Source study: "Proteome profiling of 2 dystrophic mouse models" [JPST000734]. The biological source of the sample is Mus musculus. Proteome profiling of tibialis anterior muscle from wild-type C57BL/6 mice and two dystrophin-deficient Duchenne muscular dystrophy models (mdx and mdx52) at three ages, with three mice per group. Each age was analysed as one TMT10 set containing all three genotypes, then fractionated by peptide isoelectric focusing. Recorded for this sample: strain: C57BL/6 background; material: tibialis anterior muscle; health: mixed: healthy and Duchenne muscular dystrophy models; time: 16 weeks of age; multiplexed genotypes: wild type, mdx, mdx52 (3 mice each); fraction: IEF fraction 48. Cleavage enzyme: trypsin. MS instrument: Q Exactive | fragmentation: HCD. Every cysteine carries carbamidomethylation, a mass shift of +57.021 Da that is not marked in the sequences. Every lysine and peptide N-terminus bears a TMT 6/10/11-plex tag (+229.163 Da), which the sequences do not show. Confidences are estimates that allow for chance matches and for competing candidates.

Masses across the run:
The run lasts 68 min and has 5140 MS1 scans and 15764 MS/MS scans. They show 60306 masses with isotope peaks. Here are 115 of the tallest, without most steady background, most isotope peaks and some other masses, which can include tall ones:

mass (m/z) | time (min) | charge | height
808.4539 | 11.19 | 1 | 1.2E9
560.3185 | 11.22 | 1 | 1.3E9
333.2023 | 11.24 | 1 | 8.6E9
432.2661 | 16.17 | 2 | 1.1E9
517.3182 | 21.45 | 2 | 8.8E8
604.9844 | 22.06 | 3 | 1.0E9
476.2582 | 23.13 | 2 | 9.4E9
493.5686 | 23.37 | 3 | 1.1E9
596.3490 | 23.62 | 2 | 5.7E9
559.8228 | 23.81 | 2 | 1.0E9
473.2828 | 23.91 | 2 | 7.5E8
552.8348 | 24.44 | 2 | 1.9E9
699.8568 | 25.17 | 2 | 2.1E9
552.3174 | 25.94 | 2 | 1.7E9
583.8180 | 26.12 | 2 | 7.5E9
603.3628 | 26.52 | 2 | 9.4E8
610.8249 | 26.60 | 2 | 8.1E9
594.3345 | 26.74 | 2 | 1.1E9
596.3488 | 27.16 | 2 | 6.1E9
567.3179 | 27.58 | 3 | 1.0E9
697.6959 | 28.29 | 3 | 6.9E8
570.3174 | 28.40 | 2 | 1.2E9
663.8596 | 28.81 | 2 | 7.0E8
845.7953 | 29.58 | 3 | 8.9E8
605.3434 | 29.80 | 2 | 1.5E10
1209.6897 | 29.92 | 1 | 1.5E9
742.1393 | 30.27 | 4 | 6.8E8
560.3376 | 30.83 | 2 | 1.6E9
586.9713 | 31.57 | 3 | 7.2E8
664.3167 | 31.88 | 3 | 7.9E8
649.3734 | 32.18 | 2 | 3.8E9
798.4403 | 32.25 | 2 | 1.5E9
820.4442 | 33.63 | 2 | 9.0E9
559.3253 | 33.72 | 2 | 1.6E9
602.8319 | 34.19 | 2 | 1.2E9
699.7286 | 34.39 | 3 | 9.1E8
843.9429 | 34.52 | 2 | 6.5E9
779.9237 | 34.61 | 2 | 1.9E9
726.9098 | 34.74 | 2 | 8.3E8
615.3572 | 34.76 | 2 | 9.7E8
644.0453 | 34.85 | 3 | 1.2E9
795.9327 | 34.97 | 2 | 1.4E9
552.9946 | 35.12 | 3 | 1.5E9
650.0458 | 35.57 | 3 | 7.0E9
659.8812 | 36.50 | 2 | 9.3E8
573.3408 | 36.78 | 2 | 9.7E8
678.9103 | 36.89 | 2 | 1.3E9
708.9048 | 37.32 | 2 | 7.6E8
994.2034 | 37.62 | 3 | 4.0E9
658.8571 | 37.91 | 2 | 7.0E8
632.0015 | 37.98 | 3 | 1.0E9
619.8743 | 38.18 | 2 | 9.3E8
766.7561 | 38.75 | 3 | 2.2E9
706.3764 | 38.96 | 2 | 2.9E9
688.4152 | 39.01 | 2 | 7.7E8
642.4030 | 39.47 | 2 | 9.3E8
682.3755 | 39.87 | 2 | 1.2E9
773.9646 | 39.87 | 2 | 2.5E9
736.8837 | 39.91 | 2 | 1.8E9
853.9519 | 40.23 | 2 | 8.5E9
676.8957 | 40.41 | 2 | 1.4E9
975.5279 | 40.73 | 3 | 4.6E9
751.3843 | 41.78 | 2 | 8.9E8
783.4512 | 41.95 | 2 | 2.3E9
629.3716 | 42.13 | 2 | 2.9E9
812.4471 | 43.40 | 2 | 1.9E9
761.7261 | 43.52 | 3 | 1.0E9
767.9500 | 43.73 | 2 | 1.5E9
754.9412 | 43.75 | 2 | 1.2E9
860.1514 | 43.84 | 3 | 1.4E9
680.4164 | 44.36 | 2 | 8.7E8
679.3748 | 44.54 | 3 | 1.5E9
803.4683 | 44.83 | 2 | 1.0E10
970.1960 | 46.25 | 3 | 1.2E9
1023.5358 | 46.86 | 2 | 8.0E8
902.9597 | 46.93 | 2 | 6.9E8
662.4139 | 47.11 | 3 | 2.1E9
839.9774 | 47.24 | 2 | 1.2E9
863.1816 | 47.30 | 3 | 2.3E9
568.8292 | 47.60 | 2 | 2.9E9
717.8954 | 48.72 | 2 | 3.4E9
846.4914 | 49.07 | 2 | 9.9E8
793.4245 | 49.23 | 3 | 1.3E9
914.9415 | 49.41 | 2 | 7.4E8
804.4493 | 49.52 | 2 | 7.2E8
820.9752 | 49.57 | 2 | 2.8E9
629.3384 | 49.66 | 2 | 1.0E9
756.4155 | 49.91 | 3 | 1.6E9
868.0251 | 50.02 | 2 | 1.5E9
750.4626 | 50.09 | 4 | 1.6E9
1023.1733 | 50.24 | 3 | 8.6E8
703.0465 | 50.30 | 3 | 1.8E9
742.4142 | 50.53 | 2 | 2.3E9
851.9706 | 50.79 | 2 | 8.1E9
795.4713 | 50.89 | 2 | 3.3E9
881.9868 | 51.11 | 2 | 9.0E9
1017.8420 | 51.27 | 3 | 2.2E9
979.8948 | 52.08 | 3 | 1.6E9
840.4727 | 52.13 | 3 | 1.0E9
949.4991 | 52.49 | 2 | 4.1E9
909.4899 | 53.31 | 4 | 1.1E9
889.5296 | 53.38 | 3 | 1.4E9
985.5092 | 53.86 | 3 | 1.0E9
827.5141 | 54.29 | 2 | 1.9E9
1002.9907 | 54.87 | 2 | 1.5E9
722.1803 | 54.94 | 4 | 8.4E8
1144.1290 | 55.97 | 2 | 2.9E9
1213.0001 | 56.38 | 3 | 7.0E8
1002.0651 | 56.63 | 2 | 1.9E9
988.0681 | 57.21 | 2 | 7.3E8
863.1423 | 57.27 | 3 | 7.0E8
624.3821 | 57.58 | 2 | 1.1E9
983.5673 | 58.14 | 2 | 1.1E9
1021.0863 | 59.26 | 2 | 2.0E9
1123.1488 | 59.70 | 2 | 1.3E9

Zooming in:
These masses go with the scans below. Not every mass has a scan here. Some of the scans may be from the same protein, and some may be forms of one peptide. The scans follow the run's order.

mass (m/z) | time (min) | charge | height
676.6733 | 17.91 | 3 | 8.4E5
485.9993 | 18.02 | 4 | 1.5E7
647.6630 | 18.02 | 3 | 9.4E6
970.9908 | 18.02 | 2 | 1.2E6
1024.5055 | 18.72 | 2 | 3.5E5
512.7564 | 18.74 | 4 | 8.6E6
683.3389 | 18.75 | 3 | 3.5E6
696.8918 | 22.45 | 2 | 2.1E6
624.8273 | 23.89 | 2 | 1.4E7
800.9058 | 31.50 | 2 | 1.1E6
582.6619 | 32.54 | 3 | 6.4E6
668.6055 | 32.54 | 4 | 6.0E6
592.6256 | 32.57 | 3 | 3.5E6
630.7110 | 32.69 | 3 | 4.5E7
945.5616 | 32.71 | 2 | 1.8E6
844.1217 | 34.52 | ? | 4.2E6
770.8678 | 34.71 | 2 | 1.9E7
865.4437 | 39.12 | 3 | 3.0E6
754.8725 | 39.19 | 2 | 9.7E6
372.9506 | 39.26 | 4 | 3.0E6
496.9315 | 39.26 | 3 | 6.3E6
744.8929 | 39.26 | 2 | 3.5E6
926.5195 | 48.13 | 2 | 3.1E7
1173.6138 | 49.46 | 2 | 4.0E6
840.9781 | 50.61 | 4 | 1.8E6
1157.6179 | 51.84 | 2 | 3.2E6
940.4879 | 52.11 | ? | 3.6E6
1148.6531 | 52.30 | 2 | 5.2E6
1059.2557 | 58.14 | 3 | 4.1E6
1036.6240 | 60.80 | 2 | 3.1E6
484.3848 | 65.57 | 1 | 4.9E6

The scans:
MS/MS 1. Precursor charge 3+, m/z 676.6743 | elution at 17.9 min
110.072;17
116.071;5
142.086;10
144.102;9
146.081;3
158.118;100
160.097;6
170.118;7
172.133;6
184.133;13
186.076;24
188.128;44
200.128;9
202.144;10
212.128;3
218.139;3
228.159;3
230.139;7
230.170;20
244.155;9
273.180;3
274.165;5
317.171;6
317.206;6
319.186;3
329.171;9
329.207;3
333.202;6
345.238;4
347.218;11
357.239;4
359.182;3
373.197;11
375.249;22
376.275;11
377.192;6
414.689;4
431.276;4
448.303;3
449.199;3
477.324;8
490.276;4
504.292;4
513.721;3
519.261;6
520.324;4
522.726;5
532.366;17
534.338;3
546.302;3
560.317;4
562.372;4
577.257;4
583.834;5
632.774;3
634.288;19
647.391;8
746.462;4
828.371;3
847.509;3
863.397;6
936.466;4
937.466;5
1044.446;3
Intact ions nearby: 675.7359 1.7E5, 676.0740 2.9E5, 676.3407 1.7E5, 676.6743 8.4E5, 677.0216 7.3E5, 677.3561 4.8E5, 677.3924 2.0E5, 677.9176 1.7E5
Fragment matches: 376.28 y1 +K, 532.37 y3 +GV, 647.39 y4 +D, 746.46 y5 +V, 847.51 y6 +T, 317.21 b1 +S, 519.26 b3 +SD, 634.29 b4 +D, 828.37 b6 +HG, 414.69 b6(2+), 1044.45 b8 +SE, 522.73 b8(2+), 449.20 b7-H2O(2+), 513.72 b8-H2O(2+), 632.77 b10-H2O(2+), 110.07 imm. H, 230.17 intact tag
Candidate peptides:
- SSDDHGSEHTVDGVK, probability 0.99
Protein: Carbonic anhydrase 3 (Ca3, P16015)

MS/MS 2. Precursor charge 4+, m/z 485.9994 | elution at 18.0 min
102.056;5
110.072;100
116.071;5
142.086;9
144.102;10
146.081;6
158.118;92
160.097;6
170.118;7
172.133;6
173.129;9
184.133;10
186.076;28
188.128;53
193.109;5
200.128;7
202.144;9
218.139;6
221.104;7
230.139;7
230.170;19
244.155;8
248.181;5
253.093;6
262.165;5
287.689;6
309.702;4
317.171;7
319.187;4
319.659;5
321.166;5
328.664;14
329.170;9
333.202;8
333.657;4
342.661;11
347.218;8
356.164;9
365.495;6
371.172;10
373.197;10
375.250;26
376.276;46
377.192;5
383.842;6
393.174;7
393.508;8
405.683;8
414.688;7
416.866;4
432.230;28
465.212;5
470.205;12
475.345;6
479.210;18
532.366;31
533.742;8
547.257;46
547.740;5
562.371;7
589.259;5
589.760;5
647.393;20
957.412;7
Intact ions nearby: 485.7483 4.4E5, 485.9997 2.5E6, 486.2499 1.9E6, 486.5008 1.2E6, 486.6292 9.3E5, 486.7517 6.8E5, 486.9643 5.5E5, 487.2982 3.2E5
Against scan 1, this peptide measures about 87.03 Da lighter. Recurring here: that scan's y1, y3 and y4. Shifted by that mass, divided by the ion's charge: that scan's b3 to 432.23 (b2 here), b4 to 547.26 (b3 here), b6(2+) to 371.17 (b5(2+) here), b8 to 957.41 (b7 here), b8(2+) to 479.21 (b7(2+) here).
Fragment matches: 376.28 y1 +K, 475.35 y2 +V, 532.37 y3 +G, 647.39 y4 +D, 432.23 b2 +SD, 547.26 b3 +D, 342.66 b4(2+) +H, 371.17 b5(2+) +G, 414.69 b6(2+) +S, 957.41 b7 +E, 479.21 b7(2+), 547.74 b8(2+) +H, 365.50 b8(3+), 333.66 b4-H2O(2+), 405.68 b6-H2O(2+), 470.21 b7-H2O(2+), 589.26 b9-H2O(2+), 253.09 int. DH, 102.06 imm. E, 110.07 imm. H, 230.17 intact tag, 589.76 b9-H2O(2+) M+1
Candidate peptides:
- SDDHGSEHTVDGVK, probability 0.99
Protein: Carbonic anhydrase 3 (Ca3, P16015)

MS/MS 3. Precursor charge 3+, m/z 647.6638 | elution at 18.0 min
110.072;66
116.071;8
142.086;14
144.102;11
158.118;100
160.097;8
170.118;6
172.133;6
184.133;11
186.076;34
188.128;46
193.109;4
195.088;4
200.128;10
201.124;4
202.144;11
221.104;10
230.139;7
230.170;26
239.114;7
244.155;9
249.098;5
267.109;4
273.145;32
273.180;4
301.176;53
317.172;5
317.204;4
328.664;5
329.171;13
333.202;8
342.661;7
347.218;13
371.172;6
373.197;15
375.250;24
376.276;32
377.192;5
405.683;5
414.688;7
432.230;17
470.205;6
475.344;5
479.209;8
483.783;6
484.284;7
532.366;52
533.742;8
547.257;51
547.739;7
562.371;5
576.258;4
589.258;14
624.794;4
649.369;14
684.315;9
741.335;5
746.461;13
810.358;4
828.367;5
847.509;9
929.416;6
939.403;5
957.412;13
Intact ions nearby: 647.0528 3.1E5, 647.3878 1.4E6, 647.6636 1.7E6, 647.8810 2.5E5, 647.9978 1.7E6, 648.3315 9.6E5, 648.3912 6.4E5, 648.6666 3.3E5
The same neutral mass as scan 2, in a different charge state and at about the same time. The peaks in common include scan 2's b5(2+), b6(2+), b7, b7(2+), b8(2+), y1, y2 and y3.
Fragment matches: 376.28 y1 +K, 475.34 y2 +V, 532.37 y3 +G, 746.46 y5 +VD, 847.51 y6 +T, 317.20 b1 +S, 432.23 b2 +D, 547.26 b3 +D, 684.32 b4 +H, 342.66 b4(2+), 741.34 b5 +G, 371.17 b5(2+), 828.37 b6 +S, 414.69 b6(2+), 957.41 b7 +E, 479.21 b7(2+), 547.74 b8(2+) +H, 483.78 y7-H2O(2+), 810.36 b6-H2O, 405.68 b6-H2O(2+), 939.40 b7-H2O, 470.21 b7-H2O(2+), 589.26 b9-H2O(2+), 929.42 a7, 110.07 imm. H, 230.17 intact tag, 484.28 y7-H2O(2+) M+1
Candidate peptides:
- SDDHGSEHTVDGVK, probability 0.99
Protein: Carbonic anhydrase 3 (Ca3, P16015)

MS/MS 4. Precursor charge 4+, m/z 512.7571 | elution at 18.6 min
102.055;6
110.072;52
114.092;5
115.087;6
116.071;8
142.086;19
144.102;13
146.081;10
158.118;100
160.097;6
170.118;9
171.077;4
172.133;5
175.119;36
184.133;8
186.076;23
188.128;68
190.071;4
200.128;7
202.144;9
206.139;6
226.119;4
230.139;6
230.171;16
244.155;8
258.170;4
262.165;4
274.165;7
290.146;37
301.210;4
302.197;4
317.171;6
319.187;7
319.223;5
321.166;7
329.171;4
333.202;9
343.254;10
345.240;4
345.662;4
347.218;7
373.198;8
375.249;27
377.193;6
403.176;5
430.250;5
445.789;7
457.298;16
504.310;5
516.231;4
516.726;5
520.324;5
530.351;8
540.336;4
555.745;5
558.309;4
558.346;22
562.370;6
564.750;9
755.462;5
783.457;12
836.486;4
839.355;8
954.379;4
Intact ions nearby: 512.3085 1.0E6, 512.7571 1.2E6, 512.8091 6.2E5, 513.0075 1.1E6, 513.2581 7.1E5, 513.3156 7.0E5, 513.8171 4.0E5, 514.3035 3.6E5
Fragment matches: 175.12 y1 +R, 290.15 y2 +D, 345.66 y5(2+) +RED, 403.18 y6(2+) +D, 564.75 y9(2+) +PPE, 343.25 b1 +L, 457.30 b2 +N, 558.35 b3 +T, 783.46 b5 +PQ, 555.75 y9-H2O(2+), 540.34 b3-H2O, 530.35 a3, 755.46 a5, 102.06 imm. E, 110.07 imm. H, 230.17 intact tag
Candidate peptides:
- LNTPQHPPEDREDDR, probability 0.99
Protein: Junctophilin-1 (Jph1, Q9ET80)

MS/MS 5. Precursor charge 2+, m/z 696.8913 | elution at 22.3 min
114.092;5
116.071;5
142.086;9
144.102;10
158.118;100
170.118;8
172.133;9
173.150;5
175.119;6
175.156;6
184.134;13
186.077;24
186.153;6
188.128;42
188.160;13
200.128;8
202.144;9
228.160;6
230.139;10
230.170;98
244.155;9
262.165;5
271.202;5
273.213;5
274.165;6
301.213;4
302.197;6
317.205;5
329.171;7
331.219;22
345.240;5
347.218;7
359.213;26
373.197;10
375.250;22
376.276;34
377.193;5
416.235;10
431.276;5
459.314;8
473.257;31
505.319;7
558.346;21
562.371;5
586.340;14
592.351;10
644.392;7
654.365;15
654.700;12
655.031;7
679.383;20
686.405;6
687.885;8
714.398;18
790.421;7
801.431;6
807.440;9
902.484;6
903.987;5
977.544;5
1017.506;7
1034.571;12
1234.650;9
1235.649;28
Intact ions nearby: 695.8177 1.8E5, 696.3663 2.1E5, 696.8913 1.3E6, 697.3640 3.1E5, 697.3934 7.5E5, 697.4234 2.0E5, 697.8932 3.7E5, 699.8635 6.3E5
Fragment matches: 376.28 y1 +K, 505.32 y2 +E, 592.35 y3 +S, 679.38 y4 +S, 807.44 y5 +Q, 977.54 y7 +GI, 1034.57 y8 +G, 359.21 b1 +E, 416.24 b2 +G, 473.26 b3 +G, 586.34 b4 +I, 714.40 b5 +Q, 801.43 b6 +S, 1017.51 b8 +SE, 790.42 y5-NH3, 331.22 a1, 558.35 a4, 686.41 a5, 687.89 precursor-H2O(2+), 230.17 intact tag
Candidate peptides:
- EGGIQSSEK, probability 0.99
Protein: Trafficking protein particle complex 8 (Trappc8, A0A286YCX6)

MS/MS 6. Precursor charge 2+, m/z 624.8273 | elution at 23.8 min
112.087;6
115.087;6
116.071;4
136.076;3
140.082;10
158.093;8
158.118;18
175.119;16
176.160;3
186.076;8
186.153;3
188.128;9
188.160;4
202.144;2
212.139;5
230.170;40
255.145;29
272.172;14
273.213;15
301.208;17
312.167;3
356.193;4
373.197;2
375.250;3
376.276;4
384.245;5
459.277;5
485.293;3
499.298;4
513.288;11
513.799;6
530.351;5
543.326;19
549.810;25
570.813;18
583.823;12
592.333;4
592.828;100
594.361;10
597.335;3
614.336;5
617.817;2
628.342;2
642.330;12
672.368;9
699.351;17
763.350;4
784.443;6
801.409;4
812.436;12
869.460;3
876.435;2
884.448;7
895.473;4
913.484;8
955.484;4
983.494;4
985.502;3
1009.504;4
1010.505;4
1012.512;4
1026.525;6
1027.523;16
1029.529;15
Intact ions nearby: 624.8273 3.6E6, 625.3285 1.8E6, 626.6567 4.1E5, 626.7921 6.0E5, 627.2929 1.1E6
Fragment matches: 175.12 y1 +R, 272.17 y2 +P, 543.33 y5 +GLT, 672.37 y6 +E, 801.41 y7 +E, 301.21 b1 +A, 763.35 b5, 876.44 b6 +L, 158.09 y1-NH3, 255.15 y2-NH3, 356.19 y3-NH3, 884.45 y8-CH4SO, 384.25 b2-CH4SO, 513.29 b3-CH4SO, 642.33 b4-CH4SO, 699.35 b5-CH4SO, 812.44 b6-CH4SO, 913.48 b7-CH4SO, 273.21 a1, 592.83 precursor-CH4SO(2+), 112.09 imm. R-NH3, 230.17 intact tag
Candidate peptides:
- AM(ox)EEGLTPR, probability 0.99
Protein: Methionine--tRNA ligase, cytoplasmic (Mars1, Q68FL6)

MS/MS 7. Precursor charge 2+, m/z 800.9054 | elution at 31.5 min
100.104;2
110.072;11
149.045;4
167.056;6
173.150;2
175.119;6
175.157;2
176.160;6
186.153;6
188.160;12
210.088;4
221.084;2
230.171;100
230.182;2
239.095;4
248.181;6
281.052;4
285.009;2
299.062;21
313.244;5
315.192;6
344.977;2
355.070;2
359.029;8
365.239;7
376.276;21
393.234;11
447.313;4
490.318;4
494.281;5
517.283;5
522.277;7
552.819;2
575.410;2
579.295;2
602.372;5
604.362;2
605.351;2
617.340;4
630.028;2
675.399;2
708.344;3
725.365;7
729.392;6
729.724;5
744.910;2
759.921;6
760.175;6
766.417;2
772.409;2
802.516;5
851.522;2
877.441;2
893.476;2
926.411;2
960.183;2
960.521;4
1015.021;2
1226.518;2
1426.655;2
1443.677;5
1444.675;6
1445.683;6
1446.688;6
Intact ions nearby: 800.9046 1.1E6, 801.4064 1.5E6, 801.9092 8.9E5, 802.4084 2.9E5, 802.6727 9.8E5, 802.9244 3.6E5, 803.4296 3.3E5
Fragment matches: 376.28 y1 +K, 490.32 y2 +N, 604.36 y3 +N, 675.40 y4 +A, 893.48 y5 +W(diox), 393.23 b1 +Y, 522.28 b2 +E, 579.30 b3 +G, 708.34 b4 +E, 926.41 b5 +W(diox), 365.24 a1, 494.28 a2, 230.17 intact tag
Candidate peptides:
- YEGEW(diox)ANNK, probability 0.90
Protein: Junctophilin-1 (Jph1, Q9ET80)

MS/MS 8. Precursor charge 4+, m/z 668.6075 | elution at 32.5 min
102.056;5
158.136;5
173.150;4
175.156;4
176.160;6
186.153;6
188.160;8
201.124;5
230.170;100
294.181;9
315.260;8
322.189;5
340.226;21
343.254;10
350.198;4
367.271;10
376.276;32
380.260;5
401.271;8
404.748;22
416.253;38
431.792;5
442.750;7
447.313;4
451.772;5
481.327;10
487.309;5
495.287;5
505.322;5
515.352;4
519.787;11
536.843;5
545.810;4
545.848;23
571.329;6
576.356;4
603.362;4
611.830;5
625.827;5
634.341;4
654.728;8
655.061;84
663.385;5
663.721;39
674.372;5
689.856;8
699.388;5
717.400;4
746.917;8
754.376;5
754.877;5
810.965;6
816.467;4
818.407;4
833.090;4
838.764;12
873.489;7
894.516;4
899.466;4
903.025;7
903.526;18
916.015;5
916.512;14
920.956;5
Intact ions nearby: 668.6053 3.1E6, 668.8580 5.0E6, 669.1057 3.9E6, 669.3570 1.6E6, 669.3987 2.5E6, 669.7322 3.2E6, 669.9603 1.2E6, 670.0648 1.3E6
Fragment matches: 376.28 y1 +K, 340.23 y3(2+) +FR, 404.75 y4(2+) +E, 920.96 y13(2+), 416.25 b3(2+) +EKD, 451.77 b4(2+) +A, 495.29 b5(2+) +S, 545.81 b6(2+) +T, 625.83 b7(2+) +C, 689.86 b8(2+) +Q, 754.38 b9(2+) +E, 818.41 b10(2+) +Q, 515.35 y2-NH3, 102.06 imm. E, 230.17 intact tag, 754.88 b9(2+) M+1
Candidate peptides:
- EKDASTCQEQLDEFRK, probability 0.99
Protein: Microtubule-actin cross-linking factor 1, isoforms 1/2/3/4 (Macf1, Q9QXZ0)

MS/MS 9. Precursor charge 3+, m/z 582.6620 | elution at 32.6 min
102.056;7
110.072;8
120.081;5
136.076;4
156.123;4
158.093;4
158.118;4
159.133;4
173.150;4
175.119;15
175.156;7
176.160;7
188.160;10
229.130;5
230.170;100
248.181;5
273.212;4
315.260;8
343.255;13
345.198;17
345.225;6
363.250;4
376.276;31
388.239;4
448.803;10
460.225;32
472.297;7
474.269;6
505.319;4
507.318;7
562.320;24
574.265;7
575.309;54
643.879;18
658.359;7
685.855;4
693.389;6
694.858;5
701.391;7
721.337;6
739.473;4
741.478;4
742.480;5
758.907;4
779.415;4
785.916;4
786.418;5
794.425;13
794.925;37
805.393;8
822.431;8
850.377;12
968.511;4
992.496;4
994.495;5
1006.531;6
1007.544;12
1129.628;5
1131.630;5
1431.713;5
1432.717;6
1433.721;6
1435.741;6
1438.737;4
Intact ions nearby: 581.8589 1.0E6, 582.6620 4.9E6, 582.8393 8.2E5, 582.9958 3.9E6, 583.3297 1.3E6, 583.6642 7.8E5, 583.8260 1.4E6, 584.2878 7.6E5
Fragment matches: 376.28 y1 +K, 448.80 y3(2+) +YK, 643.88 y7(2+), 701.39 y8(2+) +D, 345.20 b1 +D, 460.23 b2 +D, 574.27 b4 +GG, 721.34 b5 +F, 850.38 b6 +E, 685.86 b8(2+) +YK, 102.06 imm. E, 120.08 imm. F, 136.08 imm. Y, 230.17 intact tag
Candidate peptides:
- DDGGFEYKK, probability 0.99
Protein: Coatomer subunit gamma-2 (Copg2, Q9QXK3)

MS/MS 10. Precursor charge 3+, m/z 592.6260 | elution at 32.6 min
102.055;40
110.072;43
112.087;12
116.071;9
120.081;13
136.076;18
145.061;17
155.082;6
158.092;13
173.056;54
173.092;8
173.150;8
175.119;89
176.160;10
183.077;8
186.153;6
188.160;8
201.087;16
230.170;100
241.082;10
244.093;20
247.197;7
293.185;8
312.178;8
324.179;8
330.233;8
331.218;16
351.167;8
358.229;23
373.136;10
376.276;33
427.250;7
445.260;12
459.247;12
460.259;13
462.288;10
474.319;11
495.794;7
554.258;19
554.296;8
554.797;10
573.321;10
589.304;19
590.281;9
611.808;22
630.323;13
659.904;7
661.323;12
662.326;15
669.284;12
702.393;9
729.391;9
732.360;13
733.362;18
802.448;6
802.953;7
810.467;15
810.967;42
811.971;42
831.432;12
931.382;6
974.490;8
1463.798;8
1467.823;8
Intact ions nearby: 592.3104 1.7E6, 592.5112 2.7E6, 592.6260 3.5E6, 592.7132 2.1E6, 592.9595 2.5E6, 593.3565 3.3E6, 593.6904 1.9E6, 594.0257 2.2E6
Fragment matches: 175.12 y1 +R, 554.26 y4 +TYD, 669.28 y5 +D, 931.38 y7 +FD, 331.22 b1 +T, 324.18 b3(2+) +CR, 554.30 b7(2+), 611.81 b8(2+) +D, 662.33 b9(2+) +T, 158.09 y1-NH3, 630.32 b3-NH3, 729.39 b4-NH3, 112.09 imm. R-NH3, 120.08 imm. F, 136.08 imm. Y, 230.17 intact tag, 554.80 b7(2+) M+1
Candidate peptides:
- TCRVVFDDTYDR, probability 0.99
Protein: Carbonic anhydrase 3 (Ca3, P16015)

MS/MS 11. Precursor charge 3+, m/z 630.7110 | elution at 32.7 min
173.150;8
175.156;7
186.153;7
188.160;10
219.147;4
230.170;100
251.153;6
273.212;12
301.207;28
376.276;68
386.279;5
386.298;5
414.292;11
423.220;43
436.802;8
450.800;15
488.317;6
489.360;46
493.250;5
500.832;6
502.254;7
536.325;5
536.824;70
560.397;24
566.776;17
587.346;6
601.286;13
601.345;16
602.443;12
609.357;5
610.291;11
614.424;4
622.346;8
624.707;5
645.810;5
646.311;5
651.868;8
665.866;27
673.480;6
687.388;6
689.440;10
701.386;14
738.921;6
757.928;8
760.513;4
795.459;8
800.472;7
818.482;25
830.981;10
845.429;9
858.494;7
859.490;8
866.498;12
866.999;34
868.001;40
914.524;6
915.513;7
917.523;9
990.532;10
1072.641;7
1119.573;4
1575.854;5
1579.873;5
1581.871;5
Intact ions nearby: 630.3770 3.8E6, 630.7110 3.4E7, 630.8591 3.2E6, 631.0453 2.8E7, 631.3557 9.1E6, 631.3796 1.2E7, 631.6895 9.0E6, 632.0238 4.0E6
Fragment matches: 376.28 y1 +K, 489.36 y2 +L, 560.40 y3 +A, 689.44 y4 +E, 818.48 y5 +E, 990.53 y7 +GD, 1119.57 y8 +E, 738.92 y9(2+) +K, 795.46 y10(2+) +I, 301.21 b1 +A, 414.29 b2 +I, 386.28 b3(2+) +K, 450.80 b4(2+) +E, 1072.64 b6 +GD, 536.82 b6(2+), 601.35 b7(2+) +E, 665.87 b8(2+) +E, 701.39 b9(2+) +A, 757.93 b10(2+) +L, 800.47 y5-H2O, 273.21 a1, 386.30 a2, 624.71 precursor-H2O(3+), 230.17 intact tag
Candidate peptides:
- AIKEGDEEALK, probability 0.99
Protein: Ankyrin repeat and SOCS box protein 2 (Asb2, Q8K0L0)

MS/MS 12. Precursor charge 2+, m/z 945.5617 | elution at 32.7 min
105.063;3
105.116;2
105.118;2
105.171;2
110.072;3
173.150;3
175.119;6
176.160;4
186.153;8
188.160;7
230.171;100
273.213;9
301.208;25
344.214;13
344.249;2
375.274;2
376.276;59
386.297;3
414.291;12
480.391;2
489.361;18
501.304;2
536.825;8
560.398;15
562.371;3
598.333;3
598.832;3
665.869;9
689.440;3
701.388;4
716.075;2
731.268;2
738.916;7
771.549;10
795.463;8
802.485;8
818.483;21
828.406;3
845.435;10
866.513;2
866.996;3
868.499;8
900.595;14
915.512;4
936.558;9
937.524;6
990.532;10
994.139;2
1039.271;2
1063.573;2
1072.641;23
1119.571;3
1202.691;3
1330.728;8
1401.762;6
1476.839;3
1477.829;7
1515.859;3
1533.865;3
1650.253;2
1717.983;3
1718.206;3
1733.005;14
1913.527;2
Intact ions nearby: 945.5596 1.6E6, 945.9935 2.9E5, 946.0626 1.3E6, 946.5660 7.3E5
Same neutral mass as scan 11, in a different charge state and at about the same time. Shared peaks include scan 11's y2, y3, y4, y5, y7, y8, y9(2+) and y10(2+).
Fragment matches: 376.28 y1 +K, 489.36 y2 +L, 560.40 y3 +A, 689.44 y4 +E, 818.48 y5 +E, 990.53 y7 +GD, 1119.57 y8 +E, 1476.84 y9 +K, 738.92 y9(2+), 795.46 y10(2+) +I, 301.21 b1 +A, 414.29 b2 +I, 771.55 b3 +K, 900.60 b4 +E, 1072.64 b6 +GD, 536.83 b6(2+), 1330.73 b8 +EE, 665.87 b8(2+), 1401.76 b9 +A, 701.39 b9(2+), 273.21 a1, 386.30 a2, 936.56 precursor-H2O(2+), 230.17 intact tag
Candidate peptides:
- AIKEGDEEALK, probability 0.99
Protein: Ankyrin repeat and SOCS box protein 2 (Asb2, Q8K0L0)

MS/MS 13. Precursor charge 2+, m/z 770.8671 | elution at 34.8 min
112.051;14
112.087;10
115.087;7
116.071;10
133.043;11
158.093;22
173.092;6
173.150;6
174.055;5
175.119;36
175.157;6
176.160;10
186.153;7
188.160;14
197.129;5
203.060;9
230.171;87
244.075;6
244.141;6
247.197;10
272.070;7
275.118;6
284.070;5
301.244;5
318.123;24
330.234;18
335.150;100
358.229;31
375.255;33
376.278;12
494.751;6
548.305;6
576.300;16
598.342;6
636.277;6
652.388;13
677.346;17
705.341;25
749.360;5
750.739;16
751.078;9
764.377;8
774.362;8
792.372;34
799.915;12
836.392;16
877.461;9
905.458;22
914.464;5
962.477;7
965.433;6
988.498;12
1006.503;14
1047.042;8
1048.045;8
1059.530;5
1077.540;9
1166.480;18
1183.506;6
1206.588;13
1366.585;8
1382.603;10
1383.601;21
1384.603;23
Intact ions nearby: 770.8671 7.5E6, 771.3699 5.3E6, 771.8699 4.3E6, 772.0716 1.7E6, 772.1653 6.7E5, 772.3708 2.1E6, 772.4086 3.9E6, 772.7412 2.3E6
Fragment matches: 175.12 y1 +R, 335.15 y2 +C, 636.28 y5 +TAE, 749.36 y6 +L, 836.39 y7 +S, 965.43 y8 +E, 1183.51 y9 +W(diox), 358.23 b1 +Q, 576.30 b2 +W(diox), 705.34 b3 +E, 792.37 b4 +S, 905.46 b5 +L, 1006.50 b6 +T, 1077.54 b7 +A, 1206.59 b8 +E, 158.09 y1-NH3, 318.12 y2-NH3, 1166.48 y9-NH3, 774.36 b4-H2O, 988.50 b6-H2O, 1059.53 b7-H2O, 330.23 a1, 548.31 a2, 677.35 a3, 764.38 a4, 877.46 a5, 173.09 int. TA, 112.09 imm. R-NH3, 133.04 imm. C(cam), 230.17 intact tag
Candidate peptides:
- QW(diox)ESLTAECR, probability 0.90
Protein: Proteasome adapter and scaffold protein ECM29 (Ecpas, Q6PDI5)

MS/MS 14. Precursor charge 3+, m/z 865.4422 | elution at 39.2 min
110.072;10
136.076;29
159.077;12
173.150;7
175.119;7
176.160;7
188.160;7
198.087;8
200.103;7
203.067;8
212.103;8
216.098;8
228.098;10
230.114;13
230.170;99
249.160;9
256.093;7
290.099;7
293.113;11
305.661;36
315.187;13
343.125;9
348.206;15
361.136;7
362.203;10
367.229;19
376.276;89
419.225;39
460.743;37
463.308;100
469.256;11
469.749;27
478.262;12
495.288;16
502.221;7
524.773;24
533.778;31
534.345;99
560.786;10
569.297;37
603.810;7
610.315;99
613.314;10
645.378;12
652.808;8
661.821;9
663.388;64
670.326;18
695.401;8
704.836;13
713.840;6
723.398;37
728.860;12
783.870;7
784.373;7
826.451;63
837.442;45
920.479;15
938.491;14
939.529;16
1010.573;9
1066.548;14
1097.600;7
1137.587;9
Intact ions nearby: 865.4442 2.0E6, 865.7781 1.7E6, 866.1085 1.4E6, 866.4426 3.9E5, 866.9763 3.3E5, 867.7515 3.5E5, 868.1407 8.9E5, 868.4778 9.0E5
Fragment matches: 376.28 y1 +K, 463.31 y2 +S, 534.35 y3 +A, 663.39 y4 +E, 826.45 y5 +Y, 939.53 y6 +L, 1010.57 y7 +A, 1097.60 y8 +S, 367.23 b1 +H, 495.29 b3 +GA, 610.32 b4 +D, 305.66 b4(2+), 723.40 b5 +I, 362.20 b5(2+), 837.44 b6 +N, 419.23 b6(2+), 938.49 b7 +T, 469.75 b7(2+), 1066.55 b8 +Q, 533.78 b8(2+), 1137.59 b9 +A, 569.30 b9(2+), 670.33 b11(2+) +SD, 713.84 b12(2+) +S, 645.38 y4-H2O, 920.48 b7-H2O, 460.74 b7-H2O(2+), 524.77 b8-H2O(2+), 560.79 b9-NH3(2+), 603.81 b10-H2O(2+), 704.84 b12-H2O(2+), 783.87 b14-H2O(2+), 695.40 a5, 159.08 int. AS, 198.09 int. NT-H2O, 200.10 int. QA, 203.07 int. SD, 212.10 int. TQ-H2O, 216.10 int. NT, 230.11 int. TQ, 290.10 int. SDS, 293.11 int. YE, 361.14 int. ASDS, 110.07 imm. H, 136.08 imm. Y, 230.17 intact tag, 784.37 b14-H2O(2+) M+1
Candidate peptides:
- HGADINTQASDSASALYEASK, probability 0.99
Protein: Ankyrin repeat and SOCS box protein 2 (Asb2, Q8K0L0)

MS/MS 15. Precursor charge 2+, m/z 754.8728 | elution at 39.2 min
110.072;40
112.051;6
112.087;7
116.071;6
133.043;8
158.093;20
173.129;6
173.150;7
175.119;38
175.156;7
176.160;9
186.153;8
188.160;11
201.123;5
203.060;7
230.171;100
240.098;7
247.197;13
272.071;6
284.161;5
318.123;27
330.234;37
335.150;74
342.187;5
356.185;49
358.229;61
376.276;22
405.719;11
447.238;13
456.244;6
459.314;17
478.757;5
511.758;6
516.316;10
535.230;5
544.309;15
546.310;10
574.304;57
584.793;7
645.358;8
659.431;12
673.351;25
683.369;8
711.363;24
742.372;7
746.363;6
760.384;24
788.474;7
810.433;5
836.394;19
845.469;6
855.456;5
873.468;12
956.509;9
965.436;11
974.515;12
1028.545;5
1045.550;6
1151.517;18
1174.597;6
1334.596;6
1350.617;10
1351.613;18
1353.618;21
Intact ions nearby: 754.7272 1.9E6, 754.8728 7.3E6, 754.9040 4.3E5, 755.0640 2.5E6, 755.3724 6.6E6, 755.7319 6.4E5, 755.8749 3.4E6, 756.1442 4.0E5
Compared with scan 13, this peptide measures about 31.99 Da lighter. Recurring here: scan 13's b1, y1, y2, y7 and y8. Moved by the same mass: that scan's b2 to 544.31, b3 to 673.35, b4 to 760.38, b5 to 873.47, b6 to 974.52.
Fragment matches: 175.12 y1 +R, 335.15 y2 +C, 535.23 y4 +AE, 836.39 y7 +SLT, 965.44 y8 +E, 1151.52 y9 +W, 358.23 b1 +Q, 544.31 b2 +W, 673.35 b3 +E, 760.38 b4 +S, 873.47 b5 +L, 974.52 b6 +T, 1045.55 b7 +A, 1174.60 b8 +E, 158.09 y1-NH3, 318.12 y2-NH3, 742.37 b4-H2O, 855.46 b5-H2O, 956.51 b6-H2O, 330.23 a1, 516.32 a2, 645.36 a3, 845.47 a5, 746.36 precursor-NH3(2+), 173.13 int. SL-CO, 201.12 int. SL, 112.09 imm. R-NH3, 133.04 imm. C(cam), 230.17 intact tag
Candidate peptides:
- QWESLTAECR, probability 0.99
Protein: Proteasome adapter and scaffold protein ECM29 (Ecpas, Q6PDI5)

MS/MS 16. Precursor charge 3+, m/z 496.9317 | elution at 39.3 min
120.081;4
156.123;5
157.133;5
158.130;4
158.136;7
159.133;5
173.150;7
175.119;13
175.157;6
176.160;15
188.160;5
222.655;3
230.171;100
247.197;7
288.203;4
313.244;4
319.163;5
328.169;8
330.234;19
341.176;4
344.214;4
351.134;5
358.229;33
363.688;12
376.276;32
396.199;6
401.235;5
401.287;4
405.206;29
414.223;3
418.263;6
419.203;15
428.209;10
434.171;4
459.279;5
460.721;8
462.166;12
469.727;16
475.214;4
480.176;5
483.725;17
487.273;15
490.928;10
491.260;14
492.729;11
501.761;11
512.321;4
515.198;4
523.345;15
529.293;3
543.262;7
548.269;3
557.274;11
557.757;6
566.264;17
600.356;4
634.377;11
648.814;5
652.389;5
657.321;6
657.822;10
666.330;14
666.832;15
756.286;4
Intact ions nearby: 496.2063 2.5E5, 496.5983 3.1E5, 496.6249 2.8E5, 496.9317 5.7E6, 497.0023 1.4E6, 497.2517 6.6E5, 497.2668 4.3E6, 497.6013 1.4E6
Fragment matches: 376.28 y1 +K, 523.35 y2 +F, 501.76 y6(2+), 358.23 b1 +Q, 487.27 b2 +E, 600.36 b3 +I, 557.27 y7-H2O(2+), 330.23 a1, 459.28 a2, 490.93 precursor-H2O(3+), 491.26 precursor-NH3(3+), 480.18 int. IAQE(ca), 120.08 imm. F, 230.17 intact tag
Candidate peptides:
- QEIAQEFK plus a calcium ion in place of two protons (+37.947 Da), site not determined, probability 0.90
Protein: Annexin A5 (Anxa5, P48036)

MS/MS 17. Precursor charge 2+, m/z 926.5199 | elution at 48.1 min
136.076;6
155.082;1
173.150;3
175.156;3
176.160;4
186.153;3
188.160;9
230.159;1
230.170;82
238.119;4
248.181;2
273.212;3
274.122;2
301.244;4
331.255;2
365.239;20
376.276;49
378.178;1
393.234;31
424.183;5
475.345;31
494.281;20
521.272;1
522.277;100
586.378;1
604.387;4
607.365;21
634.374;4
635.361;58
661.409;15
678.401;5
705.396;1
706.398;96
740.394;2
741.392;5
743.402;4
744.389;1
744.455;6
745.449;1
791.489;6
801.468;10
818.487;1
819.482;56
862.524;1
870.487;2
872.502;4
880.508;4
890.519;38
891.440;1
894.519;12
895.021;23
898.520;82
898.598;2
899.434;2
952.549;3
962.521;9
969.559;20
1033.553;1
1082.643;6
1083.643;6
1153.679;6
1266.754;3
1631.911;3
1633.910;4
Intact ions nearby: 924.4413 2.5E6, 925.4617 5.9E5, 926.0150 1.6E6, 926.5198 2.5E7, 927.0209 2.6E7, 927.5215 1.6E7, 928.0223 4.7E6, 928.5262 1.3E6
Fragment matches: 376.28 y1 +K, 475.35 y2 +V, 604.39 y3 +E, 661.41 y4 +G, 962.52 y7 +PGM(ox), 1033.55 y8 +A, 393.23 b1 +Y, 522.28 b2 +E, 635.36 b3 +I, 706.40 b4 +A, 819.48 b5 +L, 890.52 b6 +A, 586.38 y3-H2O, 898.52 y7-CH4SO, 1082.64 y9-CH4SO, 1153.68 y10-CH4SO, 801.47 b5-H2O, 872.50 b6-H2O, 969.56 b7-H2O, 365.24 a1, 494.28 a2, 607.37 a3, 678.40 a4, 791.49 a5, 862.52 a6, 894.52 precursor-CH4SO(2+), 155.08 int. PG, 136.08 imm. Y, 230.17 intact tag, 895.02 precursor-CH4SO(2+) M+1, 1083.64 y9-CH4SO M+1
Candidate peptides:
- YEIALAPGM(ox)GEVK, probability 0.99
Protein: Sterol 26-hydroxylase, mitochondrial (Cyp27a1, Q9DBG1)

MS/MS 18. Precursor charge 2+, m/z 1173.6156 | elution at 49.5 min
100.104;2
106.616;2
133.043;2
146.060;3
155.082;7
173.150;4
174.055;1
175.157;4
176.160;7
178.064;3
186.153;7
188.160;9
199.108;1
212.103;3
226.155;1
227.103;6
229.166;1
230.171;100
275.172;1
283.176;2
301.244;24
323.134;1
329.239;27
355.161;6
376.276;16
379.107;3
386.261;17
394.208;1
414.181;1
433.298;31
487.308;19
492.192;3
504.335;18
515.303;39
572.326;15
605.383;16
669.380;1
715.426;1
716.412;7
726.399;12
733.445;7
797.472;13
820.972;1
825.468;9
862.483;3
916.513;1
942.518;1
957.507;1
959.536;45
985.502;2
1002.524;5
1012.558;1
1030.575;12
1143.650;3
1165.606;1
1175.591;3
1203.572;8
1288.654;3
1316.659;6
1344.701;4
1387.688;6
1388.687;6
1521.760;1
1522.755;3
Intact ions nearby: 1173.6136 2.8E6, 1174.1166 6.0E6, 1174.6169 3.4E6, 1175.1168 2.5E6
Fragment matches: 376.28 y1 +K, 433.30 y2 +G, 504.34 y3 +A, 605.38 y4 +T, 733.45 y5 +Q, 862.48 y6 +E, 959.54 y7 +P, 1030.58 y8 +A, 1143.65 y9 +L, 1521.76 y11 +CW(diox), 329.24 b1 +V, 386.26 b2 +G, 515.30 b3 +E, 572.33 b4 +G, 669.38 b5 +P, 726.40 b6 +G, 825.47 b7 +V, 985.50 b8 +C, 1203.57 b9 +W(diox), 1316.66 b10 +L, 1387.69 b11 +A, 715.43 y5-H2O, 716.41 y5-NH3, 942.52 y7-NH3, 1012.56 y8-H2O, 1344.70 y10-NH3, 301.24 a1, 487.31 a3, 797.47 a7, 957.51 a8, 1288.65 a10, 155.08 int. GP, 199.11 int. PE-CO, 212.10 int. GPG, 227.10 int. PE, 355.16 int. PEQ, 379.11 int. CW(diox), 414.18 int. PGVC, 492.19 int. CW(diox)L, 133.04 imm. C(cam), 230.17 intact tag, 1388.69 b11 M+1
Candidate peptides:
- VGEGPGVCW(diox)LAPEQTAGK, probability 0.90
Protein: Aminopeptidase B (Rnpep, Q8VCT3)

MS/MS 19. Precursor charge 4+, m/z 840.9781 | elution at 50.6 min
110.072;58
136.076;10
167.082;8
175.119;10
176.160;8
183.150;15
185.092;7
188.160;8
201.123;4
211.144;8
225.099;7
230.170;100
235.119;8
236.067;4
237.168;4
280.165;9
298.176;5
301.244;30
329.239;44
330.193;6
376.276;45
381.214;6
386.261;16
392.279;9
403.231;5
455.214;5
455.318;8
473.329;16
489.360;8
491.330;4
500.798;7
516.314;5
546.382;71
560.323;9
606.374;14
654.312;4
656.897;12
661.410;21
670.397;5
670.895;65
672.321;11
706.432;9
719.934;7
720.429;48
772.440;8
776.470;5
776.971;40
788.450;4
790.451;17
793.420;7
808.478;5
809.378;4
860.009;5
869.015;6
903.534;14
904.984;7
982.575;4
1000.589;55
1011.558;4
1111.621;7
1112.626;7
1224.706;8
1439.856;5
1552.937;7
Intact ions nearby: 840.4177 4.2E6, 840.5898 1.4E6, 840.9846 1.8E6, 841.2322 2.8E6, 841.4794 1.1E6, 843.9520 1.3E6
Fragment matches: 376.28 y1 +K, 489.36 y2 +L, 546.38 y3 +G, 661.41 y4 +D, 790.45 y5 +E, 903.53 y6 +L, 1000.59 y7 +P, 500.80 y7(2+), 904.98 y15(2+), 1011.56 y24(3+), 329.24 b1 +V, 392.28 b3(2+) +PK, 491.33 b5(2+) +PT, 606.37 b7(2+) +TE, 670.90 b8(2+) +E, 1439.86 b9 +V, 720.43 b9(2+), 1552.94 b10 +L, 776.97 b10(2+), 869.02 b12(2+) +PS, 1112.63 b17(2+), 772.44 y5-H2O, 982.58 y7-H2O, 560.32 y8-H2O(2+), 860.01 b12-H2O(2+), 301.24 a1, 167.08 int. PS-H2O, 183.15 int. LP-CO, 185.09 int. PS, 201.12 int. SL, 211.14 int. LP, 235.12 int. HP, 280.17 int. LPS-H2O, 298.18 int. LPS, 455.21 int. PLED, 455.32 int. PK, 110.07 imm. H, 230.17 intact tag
Candidate peptides:
- VPKPTTEEVLPSLTSADHPLEDGLK, probability 0.99
Protein: Microtubule-associated protein (Map4, A0A0G2JFH2)

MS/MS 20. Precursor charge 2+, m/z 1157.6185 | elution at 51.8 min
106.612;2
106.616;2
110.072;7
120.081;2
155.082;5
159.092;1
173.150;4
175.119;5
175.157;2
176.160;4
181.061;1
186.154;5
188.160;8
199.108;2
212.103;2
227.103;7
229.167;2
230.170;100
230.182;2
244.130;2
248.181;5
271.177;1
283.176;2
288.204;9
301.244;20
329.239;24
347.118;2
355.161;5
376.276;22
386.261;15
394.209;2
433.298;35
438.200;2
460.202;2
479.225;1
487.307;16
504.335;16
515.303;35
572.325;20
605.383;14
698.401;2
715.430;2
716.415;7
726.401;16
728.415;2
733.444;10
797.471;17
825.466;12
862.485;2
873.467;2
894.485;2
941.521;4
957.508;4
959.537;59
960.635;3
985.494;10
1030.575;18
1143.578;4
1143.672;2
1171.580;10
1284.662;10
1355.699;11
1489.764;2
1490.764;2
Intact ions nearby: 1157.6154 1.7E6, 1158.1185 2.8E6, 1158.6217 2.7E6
Against scan 18, the neutral mass is about 31.99 Da lighter. Shared peaks include scan 18's y1, y2, y3, y4, y5, y6, y7 and y8. Moved by the same mass: that scan's b9 to 1171.58, b10 to 1284.66, b11 to 1355.70, y11 to 1489.76.
Fragment matches: 376.28 y1 +K, 433.30 y2 +G, 504.34 y3 +A, 605.38 y4 +T, 733.44 y5 +Q, 862.49 y6 +E, 959.54 y7 +P, 1030.58 y8 +A, 1489.76 y11 +CWL, 329.24 b1 +V, 386.26 b2 +G, 515.30 b3 +E, 572.33 b4 +G, 726.40 b6 +PG, 825.47 b7 +V, 985.49 b8 +C, 1171.58 b9 +W, 1284.66 b10 +L, 1355.70 b11 +A, 715.43 y5-H2O, 716.42 y5-NH3, 941.52 y7-H2O, 301.24 a1, 487.31 a3, 698.40 a6, 797.47 a7, 957.51 a8, 1143.58 a9, 155.08 int. GP, 199.11 int. PE-CO, 212.10 int. GPG, 227.10 int. PE, 347.12 int. CW, 355.16 int. PEQ, 460.20 int. CWL, 159.09 imm. W, 230.17 intact tag, 1490.76 y11 M+1
Candidate peptides:
- VGEGPGVCWLAPEQTAGK, probability 0.99
Protein: Aminopeptidase B (Rnpep, Q8VCT3)

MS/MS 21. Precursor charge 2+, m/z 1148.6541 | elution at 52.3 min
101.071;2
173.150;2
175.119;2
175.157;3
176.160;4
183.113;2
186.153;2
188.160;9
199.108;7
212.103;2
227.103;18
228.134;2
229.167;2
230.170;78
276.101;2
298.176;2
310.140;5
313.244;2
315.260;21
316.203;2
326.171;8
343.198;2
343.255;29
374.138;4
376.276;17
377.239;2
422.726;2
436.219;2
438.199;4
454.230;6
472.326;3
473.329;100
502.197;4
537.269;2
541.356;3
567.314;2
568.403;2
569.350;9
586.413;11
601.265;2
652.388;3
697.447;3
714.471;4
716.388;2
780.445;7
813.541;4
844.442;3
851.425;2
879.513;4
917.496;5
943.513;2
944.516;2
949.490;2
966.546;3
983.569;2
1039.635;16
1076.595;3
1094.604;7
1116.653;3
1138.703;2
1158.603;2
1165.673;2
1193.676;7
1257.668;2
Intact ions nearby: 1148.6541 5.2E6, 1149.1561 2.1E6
Fragment matches: 376.28 y1 +K, 473.33 y2 +P, 586.41 y3 +L, 714.47 y4 +Q, 813.54 y5 +V, 1039.64 y7 +PE, 1138.70 y8 +V, 343.26 b1 +L, 569.35 b3 +PE, 716.39 b4 +M(ox), 844.44 b5 +Q, 943.51 b6 +V, 1158.60 b8 +SQ, 1257.67 b9 +V, 568.40 y3-H2O, 697.45 y4-NH3, 652.39 b4-CH4SO, 780.45 b5-CH4SO, 879.51 b6-CH4SO, 966.55 b7-CH4SO, 1094.60 b8-CH4SO, 1193.68 b9-CH4SO, 315.26 a1, 541.36 a3, 1116.65 precursor-CH4SO(2+), 199.11 int. PE-CO, 227.10 int. PE, 228.13 int. QV, 276.10 int. M(ox)Q, 326.17 int. VPE, 374.14 int. PEM(ox), 454.23 int. QVPE, 502.20 int. PEM(ox)Q, 567.31 int. PEVQL, 601.27 int. PEM(ox)QV, 101.07 imm. Q, 230.17 intact tag, 944.52 b6 M+1
Candidate peptides:
- LPEM(ox)QVSQVPEVQLPK, probability 0.99
Protein: Periaxin (Prx, O55103)

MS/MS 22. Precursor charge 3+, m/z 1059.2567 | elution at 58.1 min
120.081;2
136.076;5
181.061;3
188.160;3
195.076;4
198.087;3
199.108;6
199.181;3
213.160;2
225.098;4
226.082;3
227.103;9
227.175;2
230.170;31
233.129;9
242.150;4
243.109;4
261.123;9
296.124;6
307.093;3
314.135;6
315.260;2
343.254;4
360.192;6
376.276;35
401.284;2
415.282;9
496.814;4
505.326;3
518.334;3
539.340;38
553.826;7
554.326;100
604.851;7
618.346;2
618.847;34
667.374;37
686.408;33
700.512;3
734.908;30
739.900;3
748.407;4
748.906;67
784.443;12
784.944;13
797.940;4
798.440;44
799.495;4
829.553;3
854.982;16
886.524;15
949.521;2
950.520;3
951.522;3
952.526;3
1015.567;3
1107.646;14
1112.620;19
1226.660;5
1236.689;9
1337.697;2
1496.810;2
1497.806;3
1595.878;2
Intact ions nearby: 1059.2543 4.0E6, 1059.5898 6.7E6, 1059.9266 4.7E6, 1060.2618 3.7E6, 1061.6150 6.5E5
Fragment matches: 376.28 y1 +K, 539.34 y2 +Y, 686.41 y3 +F, 799.50 y4 +L, 886.52 y5 +S, 1015.57 y6 +E, 1112.62 y7 +P, 1226.66 y8 +N, 343.25 b1 +L, 700.51 b2 +K, 829.55 b3 +E, 415.28 b3(2+), 496.81 b4(2+) +Y, 1107.65 b5 +D, 554.33 b5(2+), 1236.69 b6 +E, 618.85 b6(2+), 667.37 b7(2+) +P, 1496.81 b8 +Y, 748.91 b8(2+), 1595.88 b9 +V, 798.44 b9(2+), 854.98 b10(2+) +L, 1337.70 y9-NH3, 739.90 b8-H2O(2+), 315.26 a1, 199.11 int. EP-CO, 199.18 int. LL-CO, 213.16 int. VL, 227.10 int. EP, 227.18 int. LL, 233.13 int. PY-CO, 242.15 int. LQ, 243.11 int. QN, 261.12 int. PY, 296.12 int. PES-H2O, 314.14 int. PES, 360.19 int. PYV, 120.08 imm. F, 136.08 imm. Y, 230.17 intact tag, 1497.81 b8 M+1
Candidate peptides:
- LKEYDEPYVLLQNPESLFYK, probability 0.99
Protein: ATP-binding cassette sub-family C member 4 (Abcc4, E9Q236)

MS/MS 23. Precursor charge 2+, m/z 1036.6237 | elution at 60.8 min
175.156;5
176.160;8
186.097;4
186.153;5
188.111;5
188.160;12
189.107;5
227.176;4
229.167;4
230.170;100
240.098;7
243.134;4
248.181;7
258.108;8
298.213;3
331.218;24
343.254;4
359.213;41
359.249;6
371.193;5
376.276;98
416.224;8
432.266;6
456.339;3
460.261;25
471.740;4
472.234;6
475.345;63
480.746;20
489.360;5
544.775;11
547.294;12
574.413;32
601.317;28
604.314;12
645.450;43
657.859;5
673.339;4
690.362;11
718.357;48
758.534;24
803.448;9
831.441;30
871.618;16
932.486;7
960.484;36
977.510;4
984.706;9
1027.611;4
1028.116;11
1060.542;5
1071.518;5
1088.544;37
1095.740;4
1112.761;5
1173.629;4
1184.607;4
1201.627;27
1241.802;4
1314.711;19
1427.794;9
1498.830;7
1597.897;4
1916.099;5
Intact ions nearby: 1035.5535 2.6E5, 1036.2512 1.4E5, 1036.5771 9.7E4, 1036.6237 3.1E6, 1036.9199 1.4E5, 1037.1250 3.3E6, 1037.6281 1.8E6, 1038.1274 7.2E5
Fragment matches: 376.28 y1 +K, 475.35 y2 +V, 574.41 y3 +V, 645.45 y4 +A, 758.53 y5 +L, 871.62 y6 +L, 984.71 y7 +L, 1112.76 y8 +Q, 1241.80 y9 +E, 359.21 b1 +E, 460.26 b2 +T, 547.29 b3 +S, 604.31 b4 +G, 718.36 b5 +N, 831.44 b6 +L, 960.48 b7 +E, 1088.54 b8 +Q, 1201.63 b9 +L, 1314.71 b10 +L, 1427.79 b11 +L, 1498.83 b12 +A, 1597.90 b13 +V, 359.25 y1-NH3, 1095.74 y8-NH3, 1071.52 b8-NH3, 1184.61 b9-NH3, 331.22 a1, 432.27 a2, 690.36 a5, 803.45 a6, 932.49 a7, 1060.54 a8, 1173.63 a9, 1027.61 precursor-H2O(2+), 1028.12 precursor-NH3(2+), 227.18 int. LL, 240.10 int. EQ-H2O, 243.13 int. LE, 258.11 int. EQ, 298.21 int. LLA, 371.19 int. LEQ, 230.17 intact tag
Candidate peptides:
- ETSGNLEQLLLAVVK, probability 0.99
Protein: Annexin A5 (Anxa5, P48036)

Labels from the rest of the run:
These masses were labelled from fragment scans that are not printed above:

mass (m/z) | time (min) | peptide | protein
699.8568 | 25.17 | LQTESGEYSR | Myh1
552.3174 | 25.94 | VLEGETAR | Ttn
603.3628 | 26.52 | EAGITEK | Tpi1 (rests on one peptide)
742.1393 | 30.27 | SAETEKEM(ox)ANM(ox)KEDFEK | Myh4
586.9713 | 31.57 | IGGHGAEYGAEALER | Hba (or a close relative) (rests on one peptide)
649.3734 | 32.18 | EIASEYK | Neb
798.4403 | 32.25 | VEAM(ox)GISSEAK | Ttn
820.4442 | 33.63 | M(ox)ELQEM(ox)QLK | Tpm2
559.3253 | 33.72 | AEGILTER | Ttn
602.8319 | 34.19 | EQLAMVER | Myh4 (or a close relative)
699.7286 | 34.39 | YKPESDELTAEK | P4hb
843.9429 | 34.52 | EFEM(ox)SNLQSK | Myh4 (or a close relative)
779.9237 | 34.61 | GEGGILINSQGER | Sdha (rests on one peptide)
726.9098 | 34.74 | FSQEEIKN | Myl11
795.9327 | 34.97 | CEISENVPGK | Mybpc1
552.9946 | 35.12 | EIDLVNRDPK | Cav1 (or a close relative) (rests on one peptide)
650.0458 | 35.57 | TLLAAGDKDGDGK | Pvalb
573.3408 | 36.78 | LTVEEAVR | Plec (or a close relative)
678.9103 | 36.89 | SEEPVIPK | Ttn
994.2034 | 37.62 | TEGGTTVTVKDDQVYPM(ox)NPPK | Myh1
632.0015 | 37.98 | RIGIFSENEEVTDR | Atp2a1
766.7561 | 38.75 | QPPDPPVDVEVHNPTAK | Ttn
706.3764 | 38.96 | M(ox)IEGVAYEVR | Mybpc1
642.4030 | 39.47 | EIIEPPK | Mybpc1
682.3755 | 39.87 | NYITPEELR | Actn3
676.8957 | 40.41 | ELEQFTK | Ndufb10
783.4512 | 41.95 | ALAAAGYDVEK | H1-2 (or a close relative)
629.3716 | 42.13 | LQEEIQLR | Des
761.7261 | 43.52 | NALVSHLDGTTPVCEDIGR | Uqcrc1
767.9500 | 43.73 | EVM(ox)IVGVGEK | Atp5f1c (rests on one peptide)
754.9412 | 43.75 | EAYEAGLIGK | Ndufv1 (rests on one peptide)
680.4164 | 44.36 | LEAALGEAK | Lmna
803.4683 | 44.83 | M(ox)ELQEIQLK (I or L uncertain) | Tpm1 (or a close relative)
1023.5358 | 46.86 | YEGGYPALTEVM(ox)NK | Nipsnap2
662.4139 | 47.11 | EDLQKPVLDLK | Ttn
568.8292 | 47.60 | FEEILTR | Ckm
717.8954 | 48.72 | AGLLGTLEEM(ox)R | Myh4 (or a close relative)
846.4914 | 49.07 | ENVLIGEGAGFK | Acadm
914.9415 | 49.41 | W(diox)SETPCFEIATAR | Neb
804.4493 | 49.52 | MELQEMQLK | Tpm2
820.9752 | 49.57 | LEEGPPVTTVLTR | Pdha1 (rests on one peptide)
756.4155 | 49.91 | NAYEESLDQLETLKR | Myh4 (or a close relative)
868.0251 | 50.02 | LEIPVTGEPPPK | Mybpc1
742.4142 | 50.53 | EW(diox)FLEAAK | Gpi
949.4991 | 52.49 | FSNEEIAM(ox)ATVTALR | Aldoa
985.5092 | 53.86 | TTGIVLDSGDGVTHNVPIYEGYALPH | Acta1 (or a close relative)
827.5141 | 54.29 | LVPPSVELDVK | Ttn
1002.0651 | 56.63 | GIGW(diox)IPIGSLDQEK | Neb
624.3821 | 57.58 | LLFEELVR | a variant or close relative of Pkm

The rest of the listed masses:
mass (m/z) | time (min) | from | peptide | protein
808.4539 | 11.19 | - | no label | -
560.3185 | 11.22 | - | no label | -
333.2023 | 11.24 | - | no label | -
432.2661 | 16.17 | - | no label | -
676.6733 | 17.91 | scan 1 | SSDDHGSEHTVDGVK | Ca3
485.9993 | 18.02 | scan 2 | SDDHGSEHTVDGVK | Ca3
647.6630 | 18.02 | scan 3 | SDDHGSEHTVDGVK | Ca3
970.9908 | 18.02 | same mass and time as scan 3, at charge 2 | SDDHGSEHTVDGVK | Ca3
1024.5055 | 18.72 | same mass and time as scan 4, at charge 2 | LNTPQHPPEDREDDR | Jph1
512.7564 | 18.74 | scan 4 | LNTPQHPPEDREDDR | Jph1
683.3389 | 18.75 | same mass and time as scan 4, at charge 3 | LNTPQHPPEDREDDR | Jph1
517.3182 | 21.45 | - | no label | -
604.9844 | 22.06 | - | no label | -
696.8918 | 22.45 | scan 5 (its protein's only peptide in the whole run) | EGGIQSSEK | Trappc8 (rests on one peptide)
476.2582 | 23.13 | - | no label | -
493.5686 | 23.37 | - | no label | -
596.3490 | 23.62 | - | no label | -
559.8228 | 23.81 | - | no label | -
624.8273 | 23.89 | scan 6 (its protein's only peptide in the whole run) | AM(ox)EEGLTPR | Mars1 (rests on one peptide)
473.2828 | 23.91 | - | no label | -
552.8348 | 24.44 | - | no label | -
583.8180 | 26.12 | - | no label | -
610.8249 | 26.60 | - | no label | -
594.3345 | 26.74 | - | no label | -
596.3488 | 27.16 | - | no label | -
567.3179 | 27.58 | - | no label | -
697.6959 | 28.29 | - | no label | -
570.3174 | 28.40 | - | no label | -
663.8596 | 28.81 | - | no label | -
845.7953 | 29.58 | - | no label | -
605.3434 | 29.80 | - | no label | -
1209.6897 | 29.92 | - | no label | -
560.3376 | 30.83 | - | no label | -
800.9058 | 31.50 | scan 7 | YEGEW(diox)ANNK | Jph1
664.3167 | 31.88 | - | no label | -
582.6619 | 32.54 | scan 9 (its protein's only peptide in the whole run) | DDGGFEYKK | Copg2 (rests on one peptide)
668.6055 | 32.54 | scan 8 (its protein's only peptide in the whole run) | EKDASTCQEQLDEFRK | Macf1 (rests on one peptide)
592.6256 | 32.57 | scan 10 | TCRVVFDDTYDR | Ca3
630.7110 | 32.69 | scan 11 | AIKEGDEEALK | Asb2
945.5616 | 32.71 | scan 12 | AIKEGDEEALK | Asb2
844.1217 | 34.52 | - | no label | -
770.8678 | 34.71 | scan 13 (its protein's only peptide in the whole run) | QW(diox)ESLTAECR | Ecpas (rests on one peptide)
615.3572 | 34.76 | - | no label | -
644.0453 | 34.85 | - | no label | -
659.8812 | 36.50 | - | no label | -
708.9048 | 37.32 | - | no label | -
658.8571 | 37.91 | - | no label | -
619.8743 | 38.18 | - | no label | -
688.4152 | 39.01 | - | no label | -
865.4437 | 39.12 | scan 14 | HGADINTQASDSASALYEASK | Asb2
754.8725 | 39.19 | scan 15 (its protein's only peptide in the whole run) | QWESLTAECR | Ecpas (rests on one peptide)
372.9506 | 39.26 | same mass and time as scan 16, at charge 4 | QEIAQEFK and a calcium ion in place of two protons (+37.947 Da), position not fixed by the fragments | Anxa5
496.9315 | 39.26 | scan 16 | QEIAQEFK with a calcium ion in place of two protons (+37.947 Da) (unlocalised) | Anxa5
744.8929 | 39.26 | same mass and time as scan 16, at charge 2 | QEIAQEFK with a calcium ion in place of two protons (+37.947 Da) (unlocalised) | Anxa5
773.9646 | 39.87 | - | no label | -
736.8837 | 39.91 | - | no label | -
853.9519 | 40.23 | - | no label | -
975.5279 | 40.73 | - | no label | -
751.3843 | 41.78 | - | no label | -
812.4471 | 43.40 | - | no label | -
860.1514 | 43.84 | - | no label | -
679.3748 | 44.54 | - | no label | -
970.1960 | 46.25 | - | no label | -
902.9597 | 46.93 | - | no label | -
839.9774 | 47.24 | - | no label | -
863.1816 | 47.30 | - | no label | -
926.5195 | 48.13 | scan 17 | YEIALAPGM(ox)GEVK | Cyp27a1
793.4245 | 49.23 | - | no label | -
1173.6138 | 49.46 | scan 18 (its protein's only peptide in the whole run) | VGEGPGVCW(diox)LAPEQTAGK | Rnpep (rests on one peptide)
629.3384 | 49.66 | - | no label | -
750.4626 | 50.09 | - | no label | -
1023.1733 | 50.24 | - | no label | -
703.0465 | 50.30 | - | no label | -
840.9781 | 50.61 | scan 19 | VPKPTTEEVLPSLTSADHPLEDGLK | Map4
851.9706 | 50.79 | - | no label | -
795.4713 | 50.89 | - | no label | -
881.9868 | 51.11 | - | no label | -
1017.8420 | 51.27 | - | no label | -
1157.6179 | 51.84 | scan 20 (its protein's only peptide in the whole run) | VGEGPGVCWLAPEQTAGK | Rnpep (rests on one peptide)
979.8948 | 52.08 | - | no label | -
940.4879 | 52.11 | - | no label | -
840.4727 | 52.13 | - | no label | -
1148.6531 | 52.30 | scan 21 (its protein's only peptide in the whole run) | LPEM(ox)QVSQVPEVQLPK | Prx (rests on one peptide)
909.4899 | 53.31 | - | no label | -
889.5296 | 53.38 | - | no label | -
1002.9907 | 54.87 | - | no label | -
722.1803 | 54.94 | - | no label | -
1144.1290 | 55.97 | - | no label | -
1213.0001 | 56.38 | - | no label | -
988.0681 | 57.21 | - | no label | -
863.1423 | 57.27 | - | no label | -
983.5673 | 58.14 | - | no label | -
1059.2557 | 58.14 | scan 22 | LKEYDEPYVLLQNPESLFYK | Abcc4
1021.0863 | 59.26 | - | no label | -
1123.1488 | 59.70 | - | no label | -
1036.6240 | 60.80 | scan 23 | ETSGNLEQLLLAVVK | Anxa5
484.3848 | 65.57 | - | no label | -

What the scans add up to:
- Scans 1, 2, 3 and 10: 3 peptides of Carbonic anhydrase 3 (Ca3, P16015). These scans cover residues 65-76 and 99-113 of its 260 residues.
- Scans 4 and 7: 2 peptides of Junctophilin-1 (Jph1, Q9ET80). These scans cover residues 304-312 and 556-570 of its 660 residues.
- Scans 11, 12 and 14: 2 peptides of Ankyrin repeat and SOCS box protein 2 (Asb2, Q8K0L0). These scans cover residues 112-122 and 293-313 of its 634 residues.
- Scans 16 and 23: 2 peptides of Annexin A5 (Anxa5, P48036). These scans cover residues 49-56 and 226-240 of its 319 residues.